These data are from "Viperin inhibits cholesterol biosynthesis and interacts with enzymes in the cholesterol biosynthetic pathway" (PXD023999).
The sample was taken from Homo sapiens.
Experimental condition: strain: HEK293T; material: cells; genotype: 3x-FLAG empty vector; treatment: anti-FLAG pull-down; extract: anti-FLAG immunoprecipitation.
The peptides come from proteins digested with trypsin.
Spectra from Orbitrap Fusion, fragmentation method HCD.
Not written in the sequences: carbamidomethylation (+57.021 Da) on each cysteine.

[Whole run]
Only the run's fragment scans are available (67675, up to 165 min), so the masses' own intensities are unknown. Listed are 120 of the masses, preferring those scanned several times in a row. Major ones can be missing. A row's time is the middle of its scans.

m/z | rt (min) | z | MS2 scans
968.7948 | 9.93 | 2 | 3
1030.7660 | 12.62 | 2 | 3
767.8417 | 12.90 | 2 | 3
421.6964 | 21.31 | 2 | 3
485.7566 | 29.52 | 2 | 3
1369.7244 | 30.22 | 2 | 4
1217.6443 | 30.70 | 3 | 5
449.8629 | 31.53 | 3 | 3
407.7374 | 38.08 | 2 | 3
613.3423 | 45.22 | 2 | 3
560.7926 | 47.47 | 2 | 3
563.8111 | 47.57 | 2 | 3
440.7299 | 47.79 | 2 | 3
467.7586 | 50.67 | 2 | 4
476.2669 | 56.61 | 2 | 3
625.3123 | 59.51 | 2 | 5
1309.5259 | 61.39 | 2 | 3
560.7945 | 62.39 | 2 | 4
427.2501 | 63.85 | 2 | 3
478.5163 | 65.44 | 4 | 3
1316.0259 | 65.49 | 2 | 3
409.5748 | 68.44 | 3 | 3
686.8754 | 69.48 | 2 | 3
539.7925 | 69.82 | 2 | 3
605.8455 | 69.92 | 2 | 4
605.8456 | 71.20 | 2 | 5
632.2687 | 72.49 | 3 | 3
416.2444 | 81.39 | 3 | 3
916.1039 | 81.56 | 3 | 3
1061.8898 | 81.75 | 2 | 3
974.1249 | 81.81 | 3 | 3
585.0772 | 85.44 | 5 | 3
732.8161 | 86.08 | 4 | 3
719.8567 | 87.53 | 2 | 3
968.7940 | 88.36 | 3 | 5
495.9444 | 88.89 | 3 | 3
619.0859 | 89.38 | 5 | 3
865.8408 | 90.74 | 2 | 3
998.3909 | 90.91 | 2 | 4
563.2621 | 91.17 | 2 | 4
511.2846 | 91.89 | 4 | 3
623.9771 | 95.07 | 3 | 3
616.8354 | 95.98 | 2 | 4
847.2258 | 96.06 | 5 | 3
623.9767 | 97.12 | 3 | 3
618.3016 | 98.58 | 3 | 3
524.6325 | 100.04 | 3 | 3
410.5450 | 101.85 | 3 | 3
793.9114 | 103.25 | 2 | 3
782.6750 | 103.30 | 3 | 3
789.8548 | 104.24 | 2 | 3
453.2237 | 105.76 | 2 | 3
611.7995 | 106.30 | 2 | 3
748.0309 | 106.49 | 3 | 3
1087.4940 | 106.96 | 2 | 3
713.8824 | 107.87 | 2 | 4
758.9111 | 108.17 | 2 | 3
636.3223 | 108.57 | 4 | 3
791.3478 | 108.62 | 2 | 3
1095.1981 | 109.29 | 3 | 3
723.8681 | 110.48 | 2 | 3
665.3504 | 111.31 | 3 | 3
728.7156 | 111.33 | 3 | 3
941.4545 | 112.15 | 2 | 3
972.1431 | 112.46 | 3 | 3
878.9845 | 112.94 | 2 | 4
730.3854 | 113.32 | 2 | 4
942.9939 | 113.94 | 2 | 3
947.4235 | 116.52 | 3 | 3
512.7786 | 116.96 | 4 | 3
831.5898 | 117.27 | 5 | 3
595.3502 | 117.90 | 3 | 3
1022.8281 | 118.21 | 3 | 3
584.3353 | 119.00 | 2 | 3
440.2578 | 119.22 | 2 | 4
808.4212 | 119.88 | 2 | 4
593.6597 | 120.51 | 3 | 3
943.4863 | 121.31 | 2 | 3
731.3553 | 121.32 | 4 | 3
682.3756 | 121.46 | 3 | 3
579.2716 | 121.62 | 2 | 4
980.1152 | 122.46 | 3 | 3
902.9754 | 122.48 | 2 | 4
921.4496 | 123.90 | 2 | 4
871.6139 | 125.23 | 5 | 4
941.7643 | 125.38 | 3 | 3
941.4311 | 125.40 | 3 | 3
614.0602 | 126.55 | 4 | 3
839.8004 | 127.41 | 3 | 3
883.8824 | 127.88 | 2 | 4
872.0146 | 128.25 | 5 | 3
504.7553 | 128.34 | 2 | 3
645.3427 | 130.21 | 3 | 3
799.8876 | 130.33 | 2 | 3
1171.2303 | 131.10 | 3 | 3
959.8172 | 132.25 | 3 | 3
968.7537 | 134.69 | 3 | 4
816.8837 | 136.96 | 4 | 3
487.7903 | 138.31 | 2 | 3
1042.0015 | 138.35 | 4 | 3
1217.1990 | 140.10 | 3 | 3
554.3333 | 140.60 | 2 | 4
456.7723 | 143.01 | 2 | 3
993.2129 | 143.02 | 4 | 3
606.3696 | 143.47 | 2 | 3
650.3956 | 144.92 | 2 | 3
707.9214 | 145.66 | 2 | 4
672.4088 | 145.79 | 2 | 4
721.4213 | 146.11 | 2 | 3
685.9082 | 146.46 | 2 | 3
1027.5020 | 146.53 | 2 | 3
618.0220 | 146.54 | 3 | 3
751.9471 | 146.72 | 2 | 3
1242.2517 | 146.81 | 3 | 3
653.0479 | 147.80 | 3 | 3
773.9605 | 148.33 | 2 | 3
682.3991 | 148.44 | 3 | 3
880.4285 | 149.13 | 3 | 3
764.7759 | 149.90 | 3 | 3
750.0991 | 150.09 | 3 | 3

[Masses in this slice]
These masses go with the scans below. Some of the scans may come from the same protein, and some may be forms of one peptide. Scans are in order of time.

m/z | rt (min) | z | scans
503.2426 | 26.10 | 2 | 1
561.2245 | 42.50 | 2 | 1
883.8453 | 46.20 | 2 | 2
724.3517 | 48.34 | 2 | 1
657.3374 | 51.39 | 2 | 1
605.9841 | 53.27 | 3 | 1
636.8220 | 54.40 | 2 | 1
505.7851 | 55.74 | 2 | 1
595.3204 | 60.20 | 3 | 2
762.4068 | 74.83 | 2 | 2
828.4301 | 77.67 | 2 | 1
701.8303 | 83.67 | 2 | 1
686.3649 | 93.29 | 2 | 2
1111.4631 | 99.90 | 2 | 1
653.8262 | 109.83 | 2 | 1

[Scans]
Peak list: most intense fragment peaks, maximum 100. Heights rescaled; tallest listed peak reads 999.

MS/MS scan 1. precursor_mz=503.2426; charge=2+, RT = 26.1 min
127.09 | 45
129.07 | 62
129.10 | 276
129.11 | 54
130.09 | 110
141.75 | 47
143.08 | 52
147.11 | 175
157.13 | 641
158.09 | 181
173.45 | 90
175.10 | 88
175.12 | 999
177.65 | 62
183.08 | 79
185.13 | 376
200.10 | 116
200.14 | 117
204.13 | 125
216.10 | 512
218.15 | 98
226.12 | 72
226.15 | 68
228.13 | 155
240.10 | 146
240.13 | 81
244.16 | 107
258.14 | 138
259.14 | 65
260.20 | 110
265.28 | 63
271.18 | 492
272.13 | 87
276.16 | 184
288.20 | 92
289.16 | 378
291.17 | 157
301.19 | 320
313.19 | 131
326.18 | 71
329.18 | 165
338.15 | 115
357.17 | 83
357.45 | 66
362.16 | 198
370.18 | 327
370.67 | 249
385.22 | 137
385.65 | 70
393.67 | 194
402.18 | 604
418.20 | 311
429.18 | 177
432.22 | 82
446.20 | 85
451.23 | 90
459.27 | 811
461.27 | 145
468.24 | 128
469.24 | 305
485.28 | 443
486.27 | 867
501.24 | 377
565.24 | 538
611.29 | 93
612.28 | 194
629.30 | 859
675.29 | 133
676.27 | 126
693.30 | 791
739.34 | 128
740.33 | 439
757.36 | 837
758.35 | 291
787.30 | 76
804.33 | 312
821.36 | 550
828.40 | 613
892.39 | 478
Assigned peaks: 175.12 y1 +R, 289.16 y2 +N, 418.20 y3 +E, 565.24 y4 +M[Oxidation], 693.30 y5 +Q, 821.36 y6 +Q, 892.39 y7 +A, 185.13 b2 +LA, 313.19 b3 +Q, 158.09 y1-NH3, 272.13 y2-NH3, 501.24 y4-CH4SO, 629.30 y5-CH4SO, 675.29 y5-H2O, 676.27 y5-NH3, 338.15 y5-H2O^2, 757.36 y6-CH4SO, 804.33 y6-NH3, 402.18 y6-H2O^2, 828.40 y7-CH4SO, 157.13 a2
Leading candidate: LAQQM[Oxidation]ENR
Confidence: 99%

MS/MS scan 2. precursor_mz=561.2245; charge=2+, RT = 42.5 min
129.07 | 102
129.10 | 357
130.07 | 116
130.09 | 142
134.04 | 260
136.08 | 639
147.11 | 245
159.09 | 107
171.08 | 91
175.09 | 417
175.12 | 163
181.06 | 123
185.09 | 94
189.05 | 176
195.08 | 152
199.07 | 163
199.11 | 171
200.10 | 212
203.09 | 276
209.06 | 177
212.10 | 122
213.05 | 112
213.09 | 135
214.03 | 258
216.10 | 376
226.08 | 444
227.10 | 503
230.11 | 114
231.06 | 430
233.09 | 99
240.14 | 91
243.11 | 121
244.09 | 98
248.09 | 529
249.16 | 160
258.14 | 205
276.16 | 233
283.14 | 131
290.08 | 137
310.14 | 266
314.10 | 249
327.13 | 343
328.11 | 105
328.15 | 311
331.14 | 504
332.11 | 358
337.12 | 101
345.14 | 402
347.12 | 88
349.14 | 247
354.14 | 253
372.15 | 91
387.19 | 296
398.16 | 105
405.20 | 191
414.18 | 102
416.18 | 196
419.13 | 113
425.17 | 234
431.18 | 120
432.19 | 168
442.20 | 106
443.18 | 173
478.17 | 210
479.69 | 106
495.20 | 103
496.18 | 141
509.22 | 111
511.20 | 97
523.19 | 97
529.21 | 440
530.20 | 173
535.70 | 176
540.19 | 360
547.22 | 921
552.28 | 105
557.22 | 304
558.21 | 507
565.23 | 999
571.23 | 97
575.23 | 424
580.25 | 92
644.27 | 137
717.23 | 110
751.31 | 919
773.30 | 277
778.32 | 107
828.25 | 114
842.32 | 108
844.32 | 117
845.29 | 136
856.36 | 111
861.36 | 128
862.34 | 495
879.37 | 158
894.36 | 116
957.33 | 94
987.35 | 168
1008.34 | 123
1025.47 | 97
Assigned peaks: 134.04 y1 +D, 248.09 y2 +N, 349.14 y3 +T, 478.17 y4 +E, 575.23 y5 +P, 203.09 b2 +MA, 331.14 b3 +Q, 432.19 b4 +T, 547.22 b5 +D, 644.27 b6 +P, 231.06 y2-NH3, 332.11 y3-NH3, 557.22 y5-H2O, 558.21 y5-NH3, 414.18 b4-H2O, 529.21 b5-H2O, 175.09 a2, 310.14 internal PET-H2O, 327.13 internal QTD-H2O, 328.15 internal PET, 345.14 internal QTD, 416.18 internal AQTD, 442.20 internal QTDP, 443.18 internal TDPE
Leading candidate: MAQTDPETND
Confidence: 99%

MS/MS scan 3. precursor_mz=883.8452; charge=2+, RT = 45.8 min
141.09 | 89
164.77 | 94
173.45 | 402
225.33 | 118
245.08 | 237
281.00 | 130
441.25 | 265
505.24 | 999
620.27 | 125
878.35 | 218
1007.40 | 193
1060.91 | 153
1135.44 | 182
Assigned peaks: 505.24 y4, 620.27 y5 +D, 878.35 y7 +EE, 1007.40 y8 +E, 245.08 b2 +ED, 441.25 y4-CH4SO
Leading candidate: EDLNCQEEEDPM[Oxidation]NK
Confidence: 90%

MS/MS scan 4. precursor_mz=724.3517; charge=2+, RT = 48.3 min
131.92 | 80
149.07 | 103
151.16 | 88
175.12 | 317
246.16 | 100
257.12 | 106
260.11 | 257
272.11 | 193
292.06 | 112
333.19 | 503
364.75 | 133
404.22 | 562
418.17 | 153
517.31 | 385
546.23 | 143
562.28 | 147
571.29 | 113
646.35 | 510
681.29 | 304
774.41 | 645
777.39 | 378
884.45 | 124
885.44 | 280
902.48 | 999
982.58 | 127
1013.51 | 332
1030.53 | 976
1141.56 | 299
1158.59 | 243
Assigned peaks: 175.12 y1 +R, 246.16 y2 +A, 333.19 y3 +S, 404.22 y4 +A, 517.31 y5 +L, 646.35 y6 +Q[Deamidated], 774.41 y7 +Q, 902.48 y8 +Q, 1030.53 y9 +Q, 1158.59 y10 +Q, 418.17 b4, 546.23 b5 +Q, 884.45 y8-H2O, 885.44 y8-NH3, 1013.51 y9-NH3, 1141.56 y10-NH3, 571.29 y10-NH3^2, 272.11 b3-H2O, 257.12 internal QQ, 260.11 internal MQ
Leading candidate: ASMQQQQQ[Deamidated]LASAR
Confidence: 98%

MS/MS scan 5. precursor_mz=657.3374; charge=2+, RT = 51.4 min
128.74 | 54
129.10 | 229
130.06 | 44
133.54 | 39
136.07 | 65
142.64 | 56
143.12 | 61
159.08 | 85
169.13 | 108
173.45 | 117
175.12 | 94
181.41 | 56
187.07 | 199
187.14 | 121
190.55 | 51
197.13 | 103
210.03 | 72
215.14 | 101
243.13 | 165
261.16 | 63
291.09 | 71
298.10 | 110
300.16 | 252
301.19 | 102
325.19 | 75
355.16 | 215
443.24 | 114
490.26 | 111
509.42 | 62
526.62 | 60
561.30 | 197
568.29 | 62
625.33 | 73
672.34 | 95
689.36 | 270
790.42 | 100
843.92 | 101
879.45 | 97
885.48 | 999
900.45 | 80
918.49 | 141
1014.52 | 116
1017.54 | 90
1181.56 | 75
Assigned peaks: 261.16 y2 +NK, 490.26 y4 +TQ, 561.30 y5 +A, 689.36 y6 +Q, 885.48 y8 +PV, 443.24 y8^2, 1014.52 y9 +E, 187.07 b2 +GE, 300.16 b3 +L, 625.33 b6 +EPV, 129.10 y1-H2O, 672.34 y6-NH3, 159.08 a2, 169.13 internal PV-CO, 197.13 internal PV, 215.14 internal EL-CO, 243.13 internal EL, 325.19 internal PVQ
Leading candidate: GELEPVQATQNK
Confidence: 99%

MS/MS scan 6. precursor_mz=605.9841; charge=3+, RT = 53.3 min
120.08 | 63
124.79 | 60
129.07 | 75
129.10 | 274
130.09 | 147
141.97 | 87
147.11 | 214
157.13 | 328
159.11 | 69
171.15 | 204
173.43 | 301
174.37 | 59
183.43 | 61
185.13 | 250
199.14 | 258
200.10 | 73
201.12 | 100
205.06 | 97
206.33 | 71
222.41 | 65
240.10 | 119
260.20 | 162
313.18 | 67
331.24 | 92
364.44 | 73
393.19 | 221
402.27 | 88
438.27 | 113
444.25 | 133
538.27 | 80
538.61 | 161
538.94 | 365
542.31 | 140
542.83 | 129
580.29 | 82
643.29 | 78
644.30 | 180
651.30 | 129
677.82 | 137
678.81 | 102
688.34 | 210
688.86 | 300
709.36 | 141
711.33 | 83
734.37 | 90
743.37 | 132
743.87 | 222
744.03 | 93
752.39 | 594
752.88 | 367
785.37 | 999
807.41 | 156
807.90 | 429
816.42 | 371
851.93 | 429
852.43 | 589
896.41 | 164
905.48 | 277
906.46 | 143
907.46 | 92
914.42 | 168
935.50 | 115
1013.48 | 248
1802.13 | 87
Assigned peaks: 147.11 y1 +K, 260.20 y2 +L, 331.24 y3 +A, 402.27 y4 +A, 542.31 y10^2, 688.34 y12^2 +M[Dioxidation]E, 752.39 y13^2 +Q, 816.42 y14^2 +Q, 851.93 y15^2 +A, 185.13 b2 +LA, 313.18 b3 +Q, 743.37 b13^2, 129.10 y1-H2O, 130.09 y1-NH3, 743.87 y13-NH3^2, 807.41 y14-H2O^2, 807.90 y14-NH3^2, 734.37 b13-H2O^2, 157.13 a2, 852.43 y15^2 M+1
Leading candidate: LAQQM[Dioxidation]ENRPSVQAALK
Confidence: 90%

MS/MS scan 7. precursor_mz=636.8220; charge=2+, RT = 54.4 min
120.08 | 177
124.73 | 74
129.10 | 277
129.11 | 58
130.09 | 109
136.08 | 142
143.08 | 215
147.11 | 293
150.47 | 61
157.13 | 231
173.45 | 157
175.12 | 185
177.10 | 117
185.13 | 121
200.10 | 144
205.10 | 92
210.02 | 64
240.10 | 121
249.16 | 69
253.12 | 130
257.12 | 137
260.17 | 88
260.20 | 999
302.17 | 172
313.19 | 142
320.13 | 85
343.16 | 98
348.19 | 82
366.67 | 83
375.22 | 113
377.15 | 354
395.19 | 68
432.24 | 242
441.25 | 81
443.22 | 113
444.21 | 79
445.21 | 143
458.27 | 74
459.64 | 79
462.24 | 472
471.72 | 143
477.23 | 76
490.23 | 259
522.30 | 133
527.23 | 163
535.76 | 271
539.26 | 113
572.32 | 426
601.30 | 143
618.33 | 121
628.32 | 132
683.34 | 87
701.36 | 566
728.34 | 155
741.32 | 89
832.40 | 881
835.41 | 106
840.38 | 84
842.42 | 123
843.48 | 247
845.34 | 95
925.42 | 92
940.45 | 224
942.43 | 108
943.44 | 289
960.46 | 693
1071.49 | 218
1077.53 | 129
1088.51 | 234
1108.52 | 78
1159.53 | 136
Compared with scan 1, this peptide measures about 267.16 Da heavier. Recurring here: that scan's b2 and b3. Shifted by that mass: scan 1's y4 to 832.40 (y7 here), y5 to 960.46 (y8 here), y6 to 1088.51 (y9 here).
Assigned peaks: 302.17 y3 +PSV, 458.27 y4 +R, 572.32 y5 +N, 701.36 y6 +E, 832.40 y7 +M, 960.46 y8 +Q, 1088.51 y9 +Q, 185.13 b2 +LA, 313.19 b3 +Q, 441.25 b4 +Q, 683.34 y6-H2O, 943.44 y8-NH3, 471.72 y8-H2O^2, 1071.49 y9-NH3, 535.76 y9-H2O^2, 477.23 b8-H2O^2, 157.13 a2
Leading candidate: LAQQMENRPSV
Confidence: 99%

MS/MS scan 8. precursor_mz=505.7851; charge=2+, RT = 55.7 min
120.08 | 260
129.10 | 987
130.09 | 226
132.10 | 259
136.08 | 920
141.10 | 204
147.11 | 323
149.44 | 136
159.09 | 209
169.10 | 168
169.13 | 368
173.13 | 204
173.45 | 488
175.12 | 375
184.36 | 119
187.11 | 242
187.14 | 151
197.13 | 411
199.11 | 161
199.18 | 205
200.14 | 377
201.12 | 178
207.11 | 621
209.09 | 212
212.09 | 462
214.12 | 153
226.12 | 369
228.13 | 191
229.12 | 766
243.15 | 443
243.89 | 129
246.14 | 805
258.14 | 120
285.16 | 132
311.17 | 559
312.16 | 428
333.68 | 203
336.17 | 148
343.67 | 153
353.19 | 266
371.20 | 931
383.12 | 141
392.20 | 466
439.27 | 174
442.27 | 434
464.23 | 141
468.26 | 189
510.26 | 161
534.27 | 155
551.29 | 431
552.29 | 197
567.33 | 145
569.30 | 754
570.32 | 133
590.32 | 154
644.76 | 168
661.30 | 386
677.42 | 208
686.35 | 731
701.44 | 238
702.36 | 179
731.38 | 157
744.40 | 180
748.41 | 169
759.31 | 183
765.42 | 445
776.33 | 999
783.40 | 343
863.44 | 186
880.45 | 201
Assigned peaks: 132.10 y1 +I, 246.14 y2 +N, 442.27 y4 +PV, 243.15 b2 +NK, 371.20 b3 +Q, 468.26 b4 +P, 569.30 b5 +T, 285.16 b5^2, 333.68 b6^2 +P, 765.42 b7 +V, 228.13 y2-H2O, 229.12 y2-NH3, 226.12 b2-NH3, 353.19 b3-H2O, 551.29 b5-H2O, 748.41 b7-NH3, 311.17 internal PVN
Leading candidate: NKQPTPVNI
Confidence: 99%

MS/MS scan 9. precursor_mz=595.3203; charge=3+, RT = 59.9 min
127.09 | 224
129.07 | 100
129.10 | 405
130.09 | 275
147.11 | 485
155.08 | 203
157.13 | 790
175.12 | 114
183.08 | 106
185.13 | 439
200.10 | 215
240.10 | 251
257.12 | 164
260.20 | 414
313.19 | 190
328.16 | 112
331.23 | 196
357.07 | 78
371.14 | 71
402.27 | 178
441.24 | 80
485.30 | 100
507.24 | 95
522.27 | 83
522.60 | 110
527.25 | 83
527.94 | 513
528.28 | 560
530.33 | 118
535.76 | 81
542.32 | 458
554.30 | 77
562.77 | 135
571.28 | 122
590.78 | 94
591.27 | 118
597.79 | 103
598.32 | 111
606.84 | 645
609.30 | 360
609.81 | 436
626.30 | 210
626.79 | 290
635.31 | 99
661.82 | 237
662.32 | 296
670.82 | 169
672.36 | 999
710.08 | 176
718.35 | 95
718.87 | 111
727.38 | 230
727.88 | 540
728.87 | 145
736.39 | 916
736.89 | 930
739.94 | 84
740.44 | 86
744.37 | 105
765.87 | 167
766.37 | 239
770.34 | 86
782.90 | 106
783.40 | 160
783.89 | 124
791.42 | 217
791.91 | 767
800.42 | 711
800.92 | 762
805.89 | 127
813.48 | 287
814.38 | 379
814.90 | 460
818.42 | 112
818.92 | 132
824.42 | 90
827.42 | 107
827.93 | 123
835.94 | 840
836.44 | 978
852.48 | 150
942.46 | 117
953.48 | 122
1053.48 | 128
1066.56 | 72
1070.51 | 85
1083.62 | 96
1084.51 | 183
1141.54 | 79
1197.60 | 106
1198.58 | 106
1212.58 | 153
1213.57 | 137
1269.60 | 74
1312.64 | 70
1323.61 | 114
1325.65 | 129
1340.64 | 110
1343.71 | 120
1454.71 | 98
Relative to scan 6, the neutral mass is about 31.99 Da lighter. Shared peaks include scan 6's b2, b3, y1, y2, y3, y4 and y10^2. Moved by the same mass, divided by the ion's charge: that scan's y12^2 to 672.36, y13^2 to 736.39, y14^2 to 800.42, y15^2 to 835.94.
Assigned peaks: 147.11 y1 +K, 260.20 y2 +L, 331.23 y3 +A, 402.27 y4 +A, 530.33 y5 +Q, 813.48 y8 +PSV, 485.30 y9^2 +R, 1083.62 y10 +N, 542.32 y10^2, 606.84 y11^2 +E, 1343.71 y12 +M, 672.36 y12^2, 736.39 y13^2 +Q, 800.42 y14^2 +Q, 835.94 y15^2 +A, 185.13 b2 +LA, 313.19 b3 +Q, 441.24 b4 +Q, 129.10 y1-H2O, 130.09 y1-NH3, 598.32 y11-NH3^2, 727.38 y13-H2O^2, 727.88 y13-NH3^2, 791.91 y14-NH3^2, 827.42 y15-NH3^2, 718.35 b13-H2O^2, 157.13 a2, 200.10 internal AQ, 257.12 internal QQ, 328.16 internal AQQ, 554.30 internal PSVQAA, 736.89 y13^2 M+1, 800.92 y14^2 M+1, 827.93 y15-NH3^2 M+1, 836.44 y15^2 M+1
Leading candidate: LAQQMENRPSVQAALK
Confidence: 99%

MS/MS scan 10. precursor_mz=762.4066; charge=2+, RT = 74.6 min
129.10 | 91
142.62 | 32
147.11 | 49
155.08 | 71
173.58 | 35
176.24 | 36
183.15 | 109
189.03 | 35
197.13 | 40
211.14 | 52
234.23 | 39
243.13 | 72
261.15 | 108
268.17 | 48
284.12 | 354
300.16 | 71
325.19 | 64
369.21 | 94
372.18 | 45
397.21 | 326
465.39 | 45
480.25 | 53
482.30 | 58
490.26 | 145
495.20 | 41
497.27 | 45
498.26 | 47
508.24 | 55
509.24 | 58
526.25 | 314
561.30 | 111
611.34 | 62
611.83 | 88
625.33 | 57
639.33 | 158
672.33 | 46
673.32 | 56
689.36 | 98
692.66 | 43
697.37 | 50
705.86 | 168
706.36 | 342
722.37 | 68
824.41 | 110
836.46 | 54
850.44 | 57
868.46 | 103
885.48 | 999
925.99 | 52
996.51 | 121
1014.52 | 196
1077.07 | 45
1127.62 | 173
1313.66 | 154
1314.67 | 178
Compared with scan 5, the neutral mass is about 210.14 Da heavier. Shared peaks include that scan's y2, y4, y5, y6, y8 and y9. Moved by the same mass: scan 5's b2 to 397.21 (b4 here).
Assigned peaks: 147.11 y1 +K, 261.15 y2 +N, 490.26 y4 +TQ, 561.30 y5 +A, 689.36 y6 +Q, 885.48 y8 +PV, 1014.52 y9 +E, 1313.66 y12 +GEL, 705.86 y13^2 +P, 211.14 b2 +LP, 268.17 b3 +G, 397.21 b4 +E, 639.33 b6 +LE, 129.10 y1-H2O, 672.33 y6-NH3, 868.46 y8-NH3, 996.51 y9-H2O, 183.15 a2, 369.21 a4, 611.34 a6, 155.08 internal PG, 197.13 internal PV, 243.13 internal EL, 284.12 internal PGE, 300.16 internal GEL, 325.19 internal PVQ, 497.27 internal PVQAT, 526.25 internal PGELE, 625.33 internal PVQATQ, 1314.67 y12 M+1
Leading candidate: LPGELEPVQATQNK
Confidence: 99%

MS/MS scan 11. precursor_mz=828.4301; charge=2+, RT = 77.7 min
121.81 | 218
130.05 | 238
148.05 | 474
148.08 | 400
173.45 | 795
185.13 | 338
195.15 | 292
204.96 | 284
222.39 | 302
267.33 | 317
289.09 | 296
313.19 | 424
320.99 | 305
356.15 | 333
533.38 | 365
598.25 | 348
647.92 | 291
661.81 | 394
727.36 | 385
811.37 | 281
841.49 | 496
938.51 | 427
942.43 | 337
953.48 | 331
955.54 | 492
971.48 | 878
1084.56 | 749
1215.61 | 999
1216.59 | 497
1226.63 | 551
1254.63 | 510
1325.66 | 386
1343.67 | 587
Relative to scan 9, the neutral mass is about 128.09 Da lighter. The peaks in common include that scan's b2 and b3. Shifted by that mass: scan 9's y10 to 955.54 (y9 here), y12 to 1215.61 (y11 here).
Assigned peaks: 841.49 y8, 955.54 y9 +N, 1084.56 y10 +E, 1215.61 y11 +M, 1343.67 y12 +Q, 185.13 b2 +LA, 313.19 b3 +Q, 971.48 b8, 1254.63 b11 +PSV, 727.36 b13^2 +QA, 938.51 y9-NH3, 1325.66 y12-H2O, 1226.63 a11
Leading candidate: LAQQMENRPSVQAAL
Confidence: 98%

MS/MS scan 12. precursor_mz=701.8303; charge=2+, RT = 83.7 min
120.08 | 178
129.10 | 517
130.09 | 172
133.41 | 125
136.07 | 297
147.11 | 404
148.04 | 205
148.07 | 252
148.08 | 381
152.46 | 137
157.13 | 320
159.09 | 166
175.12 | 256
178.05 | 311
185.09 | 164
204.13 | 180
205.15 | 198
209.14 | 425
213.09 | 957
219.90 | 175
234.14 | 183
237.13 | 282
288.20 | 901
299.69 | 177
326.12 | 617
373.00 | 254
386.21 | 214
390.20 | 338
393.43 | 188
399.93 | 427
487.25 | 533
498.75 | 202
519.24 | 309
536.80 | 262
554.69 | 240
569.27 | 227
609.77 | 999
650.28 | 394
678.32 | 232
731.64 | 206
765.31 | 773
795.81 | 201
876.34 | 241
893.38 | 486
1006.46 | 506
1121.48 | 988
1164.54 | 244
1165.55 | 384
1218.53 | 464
Assigned peaks: 147.11 y1 +K, 204.13 y2 +G, 390.20 y4 +GE, 519.24 y5 +E, 650.28 y6 +M, 765.31 y7 +D, 893.38 y8 +Q, 1006.46 y9 +L, 1121.48 y10 +D, 1218.53 y11 +P, 609.77 y11^2, 129.10 y1-H2O, 130.09 y1-NH3, 876.34 y8-NH3, 157.13 a2
Leading candidate: LAPDLQDMEGEGK
Confidence: 99%

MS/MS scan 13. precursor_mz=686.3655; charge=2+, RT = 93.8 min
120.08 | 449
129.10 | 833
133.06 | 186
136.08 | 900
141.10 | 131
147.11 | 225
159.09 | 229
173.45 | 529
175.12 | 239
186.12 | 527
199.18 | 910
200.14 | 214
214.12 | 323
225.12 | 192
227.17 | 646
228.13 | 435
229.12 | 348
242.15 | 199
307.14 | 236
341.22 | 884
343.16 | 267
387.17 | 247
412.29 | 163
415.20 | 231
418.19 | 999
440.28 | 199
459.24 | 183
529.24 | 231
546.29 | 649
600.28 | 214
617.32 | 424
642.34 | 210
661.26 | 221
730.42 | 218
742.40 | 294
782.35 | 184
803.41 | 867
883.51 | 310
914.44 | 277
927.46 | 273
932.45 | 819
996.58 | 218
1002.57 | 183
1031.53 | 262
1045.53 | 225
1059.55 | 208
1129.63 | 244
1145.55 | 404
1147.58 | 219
Assigned peaks: 133.06 y1 +N, 418.19 y4 +PST, 546.29 y5 +K, 617.32 y6 +A, 803.41 y7 +W, 932.45 y8 +E, 1145.55 y10 +NV, 227.17 b2 +IL, 341.22 b3 +N, 440.28 b4 +V, 914.44 y8-H2O, 199.18 a2, 412.29 a4, 186.12 internal NV-CO, 200.14 internal AK, 214.12 internal NV, 228.13 internal LN, 229.12 internal VE, 343.16 internal NVE, 387.17 internal EWA, 415.20 internal VEW, 159.09 W immonium
Leading candidate: ILNVEWAKPSTN
Confidence: 99%

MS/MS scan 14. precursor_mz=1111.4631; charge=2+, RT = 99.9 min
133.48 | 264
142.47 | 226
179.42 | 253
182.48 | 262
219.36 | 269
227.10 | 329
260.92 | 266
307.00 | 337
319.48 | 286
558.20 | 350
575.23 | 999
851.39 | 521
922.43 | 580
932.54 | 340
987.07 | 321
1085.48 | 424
Assigned peaks: 575.23 y5, 851.39 b8, 922.43 b9 +A, 1085.48 b10 +Y, 558.20 y5-NH3, 227.10 internal PE
Leading candidate: GHLDAELDAYM[Oxidation]AQTDPETND
Confidence: 60%

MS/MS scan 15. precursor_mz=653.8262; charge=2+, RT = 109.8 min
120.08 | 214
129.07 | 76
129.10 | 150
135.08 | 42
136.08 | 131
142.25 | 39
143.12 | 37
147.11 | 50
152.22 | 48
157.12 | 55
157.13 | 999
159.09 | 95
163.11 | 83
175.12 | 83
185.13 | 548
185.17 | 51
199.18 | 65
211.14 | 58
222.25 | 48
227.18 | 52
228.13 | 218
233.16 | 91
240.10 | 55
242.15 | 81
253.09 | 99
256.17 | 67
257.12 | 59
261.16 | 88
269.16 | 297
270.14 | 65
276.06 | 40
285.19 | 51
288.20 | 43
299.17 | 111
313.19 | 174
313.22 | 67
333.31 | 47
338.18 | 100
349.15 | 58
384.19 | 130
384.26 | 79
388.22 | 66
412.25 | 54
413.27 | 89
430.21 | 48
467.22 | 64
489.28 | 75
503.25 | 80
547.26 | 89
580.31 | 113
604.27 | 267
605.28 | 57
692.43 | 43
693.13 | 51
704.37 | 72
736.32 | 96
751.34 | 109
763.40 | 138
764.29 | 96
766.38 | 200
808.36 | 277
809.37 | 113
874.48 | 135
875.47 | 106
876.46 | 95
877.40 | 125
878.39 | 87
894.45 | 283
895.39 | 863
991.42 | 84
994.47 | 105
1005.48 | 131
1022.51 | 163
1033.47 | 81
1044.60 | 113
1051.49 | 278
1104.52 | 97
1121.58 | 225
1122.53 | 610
Assigned peaks: 269.16 y2 +HL, 384.19 y3 +D, 547.26 y4 +Y, 604.27 y5 +G, 751.34 y6 +F, 808.36 y7 +G, 895.39 y8 +S, 994.47 y9 +V, 1051.49 y10 +G, 1122.53 y11 +A, 185.13 b2 +AI, 256.17 b3 +A, 313.19 b4 +G, 412.25 b5 +V, 1033.47 y10-H2O, 1104.52 y11-H2O, 157.13 a2, 285.19 a4, 384.26 a5, 129.07 internal AG, 228.13 internal AGV, 242.15 internal IAG, 253.09 internal DH, 120.08 F immonium, 136.08 Y immonium
Leading candidate: AIAGVSGFGYDHL
Confidence: 99%

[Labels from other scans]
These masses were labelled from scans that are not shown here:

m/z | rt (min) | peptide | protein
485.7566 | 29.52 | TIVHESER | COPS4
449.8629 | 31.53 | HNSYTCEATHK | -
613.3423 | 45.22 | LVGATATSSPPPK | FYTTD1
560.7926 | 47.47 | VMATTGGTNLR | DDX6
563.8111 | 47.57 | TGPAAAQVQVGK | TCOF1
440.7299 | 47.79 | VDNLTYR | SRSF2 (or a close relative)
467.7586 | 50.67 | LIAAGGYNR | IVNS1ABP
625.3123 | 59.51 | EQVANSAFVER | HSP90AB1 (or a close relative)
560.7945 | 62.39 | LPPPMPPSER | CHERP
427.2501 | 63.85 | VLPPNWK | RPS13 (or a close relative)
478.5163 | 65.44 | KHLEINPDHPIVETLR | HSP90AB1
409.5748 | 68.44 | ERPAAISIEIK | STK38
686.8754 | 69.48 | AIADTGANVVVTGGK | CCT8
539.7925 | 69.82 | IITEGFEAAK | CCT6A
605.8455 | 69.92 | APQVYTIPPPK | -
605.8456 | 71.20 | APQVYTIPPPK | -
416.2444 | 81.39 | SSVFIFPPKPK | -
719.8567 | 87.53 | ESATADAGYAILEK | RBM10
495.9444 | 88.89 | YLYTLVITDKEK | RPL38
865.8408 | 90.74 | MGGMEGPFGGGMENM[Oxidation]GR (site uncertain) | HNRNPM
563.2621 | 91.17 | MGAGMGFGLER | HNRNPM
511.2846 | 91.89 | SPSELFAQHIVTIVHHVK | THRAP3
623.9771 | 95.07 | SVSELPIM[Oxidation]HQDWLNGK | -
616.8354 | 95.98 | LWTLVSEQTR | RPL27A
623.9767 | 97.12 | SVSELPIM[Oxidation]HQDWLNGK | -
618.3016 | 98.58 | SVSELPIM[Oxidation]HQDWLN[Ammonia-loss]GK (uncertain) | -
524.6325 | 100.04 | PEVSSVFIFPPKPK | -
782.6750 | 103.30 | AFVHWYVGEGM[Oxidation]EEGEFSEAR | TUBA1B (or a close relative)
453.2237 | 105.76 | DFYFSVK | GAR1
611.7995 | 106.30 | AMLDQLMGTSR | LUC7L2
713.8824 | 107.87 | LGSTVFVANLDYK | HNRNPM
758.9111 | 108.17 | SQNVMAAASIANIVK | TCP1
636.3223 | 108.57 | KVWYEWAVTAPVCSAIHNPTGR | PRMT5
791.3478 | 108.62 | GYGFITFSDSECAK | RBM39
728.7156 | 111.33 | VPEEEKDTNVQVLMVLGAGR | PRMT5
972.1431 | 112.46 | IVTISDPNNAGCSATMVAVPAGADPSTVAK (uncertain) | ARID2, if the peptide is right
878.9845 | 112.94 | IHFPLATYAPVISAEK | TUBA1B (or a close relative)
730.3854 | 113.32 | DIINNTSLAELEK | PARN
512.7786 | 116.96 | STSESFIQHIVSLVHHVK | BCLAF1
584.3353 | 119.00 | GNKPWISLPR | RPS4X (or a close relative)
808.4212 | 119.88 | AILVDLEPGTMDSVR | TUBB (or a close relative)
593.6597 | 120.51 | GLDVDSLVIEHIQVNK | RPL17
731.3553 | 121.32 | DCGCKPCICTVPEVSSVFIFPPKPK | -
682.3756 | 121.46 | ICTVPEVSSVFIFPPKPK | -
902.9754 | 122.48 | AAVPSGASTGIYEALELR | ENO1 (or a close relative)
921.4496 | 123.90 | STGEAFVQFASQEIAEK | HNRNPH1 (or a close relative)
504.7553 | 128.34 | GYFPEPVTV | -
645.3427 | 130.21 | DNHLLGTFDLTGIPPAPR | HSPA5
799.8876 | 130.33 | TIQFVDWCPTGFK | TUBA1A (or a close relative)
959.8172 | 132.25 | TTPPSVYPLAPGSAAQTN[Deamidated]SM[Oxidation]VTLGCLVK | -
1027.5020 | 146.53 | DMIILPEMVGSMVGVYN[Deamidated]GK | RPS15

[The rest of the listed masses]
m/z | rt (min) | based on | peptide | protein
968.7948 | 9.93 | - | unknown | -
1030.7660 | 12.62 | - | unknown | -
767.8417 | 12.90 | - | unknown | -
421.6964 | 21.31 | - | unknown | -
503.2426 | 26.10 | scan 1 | LAQQM[Oxidation]ENR | CHTOP
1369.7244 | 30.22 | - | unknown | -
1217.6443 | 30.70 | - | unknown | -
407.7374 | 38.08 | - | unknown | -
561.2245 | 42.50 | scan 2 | MAQTDPETND | CHTOP
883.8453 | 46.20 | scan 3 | EDLNCQEEEDPM[Oxidation]NK | EIF3G
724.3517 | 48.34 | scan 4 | ASMQQQQQ[Deamidated]LASAR | CHTOP
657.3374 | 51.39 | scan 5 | GELEPVQATQNK | EIF3G
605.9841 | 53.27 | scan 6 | LAQQM[Dioxidation]ENRPSVQAALK | CHTOP
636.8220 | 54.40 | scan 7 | LAQQMENRPSV | CHTOP
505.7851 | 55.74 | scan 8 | NKQPTPVNI | CHTOP
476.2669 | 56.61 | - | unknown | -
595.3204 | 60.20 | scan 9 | LAQQMENRPSVQAALK | CHTOP
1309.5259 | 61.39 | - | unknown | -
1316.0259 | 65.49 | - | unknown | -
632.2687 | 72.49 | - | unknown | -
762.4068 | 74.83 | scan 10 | LPGELEPVQATQNK | EIF3G
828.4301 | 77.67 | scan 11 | LAQQMENRPSVQAAL | CHTOP
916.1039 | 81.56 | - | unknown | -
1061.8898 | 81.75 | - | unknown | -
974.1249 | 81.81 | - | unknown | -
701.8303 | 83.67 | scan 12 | LAPDLQDMEGEGK | TTC28
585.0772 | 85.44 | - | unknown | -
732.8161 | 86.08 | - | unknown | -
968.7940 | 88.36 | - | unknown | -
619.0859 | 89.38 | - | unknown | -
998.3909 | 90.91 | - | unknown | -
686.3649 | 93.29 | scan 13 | ILNVEWAKPSTN | EIF3G
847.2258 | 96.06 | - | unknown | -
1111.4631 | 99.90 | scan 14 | GHLDAELDAYM[Oxidation]AQTDPETND (uncertain) | CHTOP, if the peptide is right
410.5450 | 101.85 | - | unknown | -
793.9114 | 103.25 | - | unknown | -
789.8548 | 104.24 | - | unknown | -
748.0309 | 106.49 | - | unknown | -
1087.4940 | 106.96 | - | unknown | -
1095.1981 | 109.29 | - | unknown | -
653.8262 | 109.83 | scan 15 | AIAGVSGFGYDHL | EIF3G
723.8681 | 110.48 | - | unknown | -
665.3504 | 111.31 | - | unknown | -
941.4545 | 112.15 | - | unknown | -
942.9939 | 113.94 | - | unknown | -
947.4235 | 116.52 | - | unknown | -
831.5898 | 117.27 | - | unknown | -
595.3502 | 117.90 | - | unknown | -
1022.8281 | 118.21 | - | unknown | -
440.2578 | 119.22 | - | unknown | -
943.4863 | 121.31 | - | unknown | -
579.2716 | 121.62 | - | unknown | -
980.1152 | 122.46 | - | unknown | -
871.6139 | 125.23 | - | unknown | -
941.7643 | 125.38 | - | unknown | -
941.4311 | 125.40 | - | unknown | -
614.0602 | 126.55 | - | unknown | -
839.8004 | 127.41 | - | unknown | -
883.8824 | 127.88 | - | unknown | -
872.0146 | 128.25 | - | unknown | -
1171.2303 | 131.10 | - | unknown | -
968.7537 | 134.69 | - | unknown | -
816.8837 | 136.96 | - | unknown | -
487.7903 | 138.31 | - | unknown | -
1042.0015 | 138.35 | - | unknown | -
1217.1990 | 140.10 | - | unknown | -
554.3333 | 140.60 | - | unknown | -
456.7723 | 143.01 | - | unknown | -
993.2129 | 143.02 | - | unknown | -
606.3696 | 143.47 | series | likely a PEG-type polymer or detergent, one of a series with steps of C2H4O | -
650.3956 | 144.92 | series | likely a PEG-type polymer or detergent, one of a series with steps of C2H4O | -
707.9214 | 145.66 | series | likely a PEG-type polymer or detergent, one of a series with steps of C2H4O | -
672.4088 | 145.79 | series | likely a PEG-type polymer or detergent, one of a series with steps of C2H4O | -
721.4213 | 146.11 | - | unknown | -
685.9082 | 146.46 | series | likely a PEG-type polymer or detergent, one of a series with steps of C2H4O | -
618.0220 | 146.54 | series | likely a PEG-type polymer or detergent, one of a series with steps of C2H4O | -
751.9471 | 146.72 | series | likely a PEG-type polymer or detergent, one of a series with steps of C2H4O | -
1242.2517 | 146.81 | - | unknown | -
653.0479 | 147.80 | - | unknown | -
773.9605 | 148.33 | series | likely a PEG-type polymer or detergent, one of a series with steps of C2H4O | -
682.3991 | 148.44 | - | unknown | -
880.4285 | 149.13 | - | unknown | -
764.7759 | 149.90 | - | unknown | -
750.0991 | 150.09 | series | likely a PEG-type polymer or detergent, one of a series with steps of C2H4O | -

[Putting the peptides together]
- Scans 1, 2, 4, 6, 7, 8, 9 and 11: 7 peptides of Chromatin target of PRMT1 protein (CHTOP, Q9Y3Y2). These scans cover residues 29-37, 39-51, 55-70 and 239-248 of its 248 residues. Scan 14 may belong here too.
- Scans 3, 5, 10, 13 and 15: 5 peptides of Eukaryotic translation initiation factor 3 subunit G (EIF3G, O75821). These scans cover residues 135-148, 196-209 and 296-320 of its 320 residues.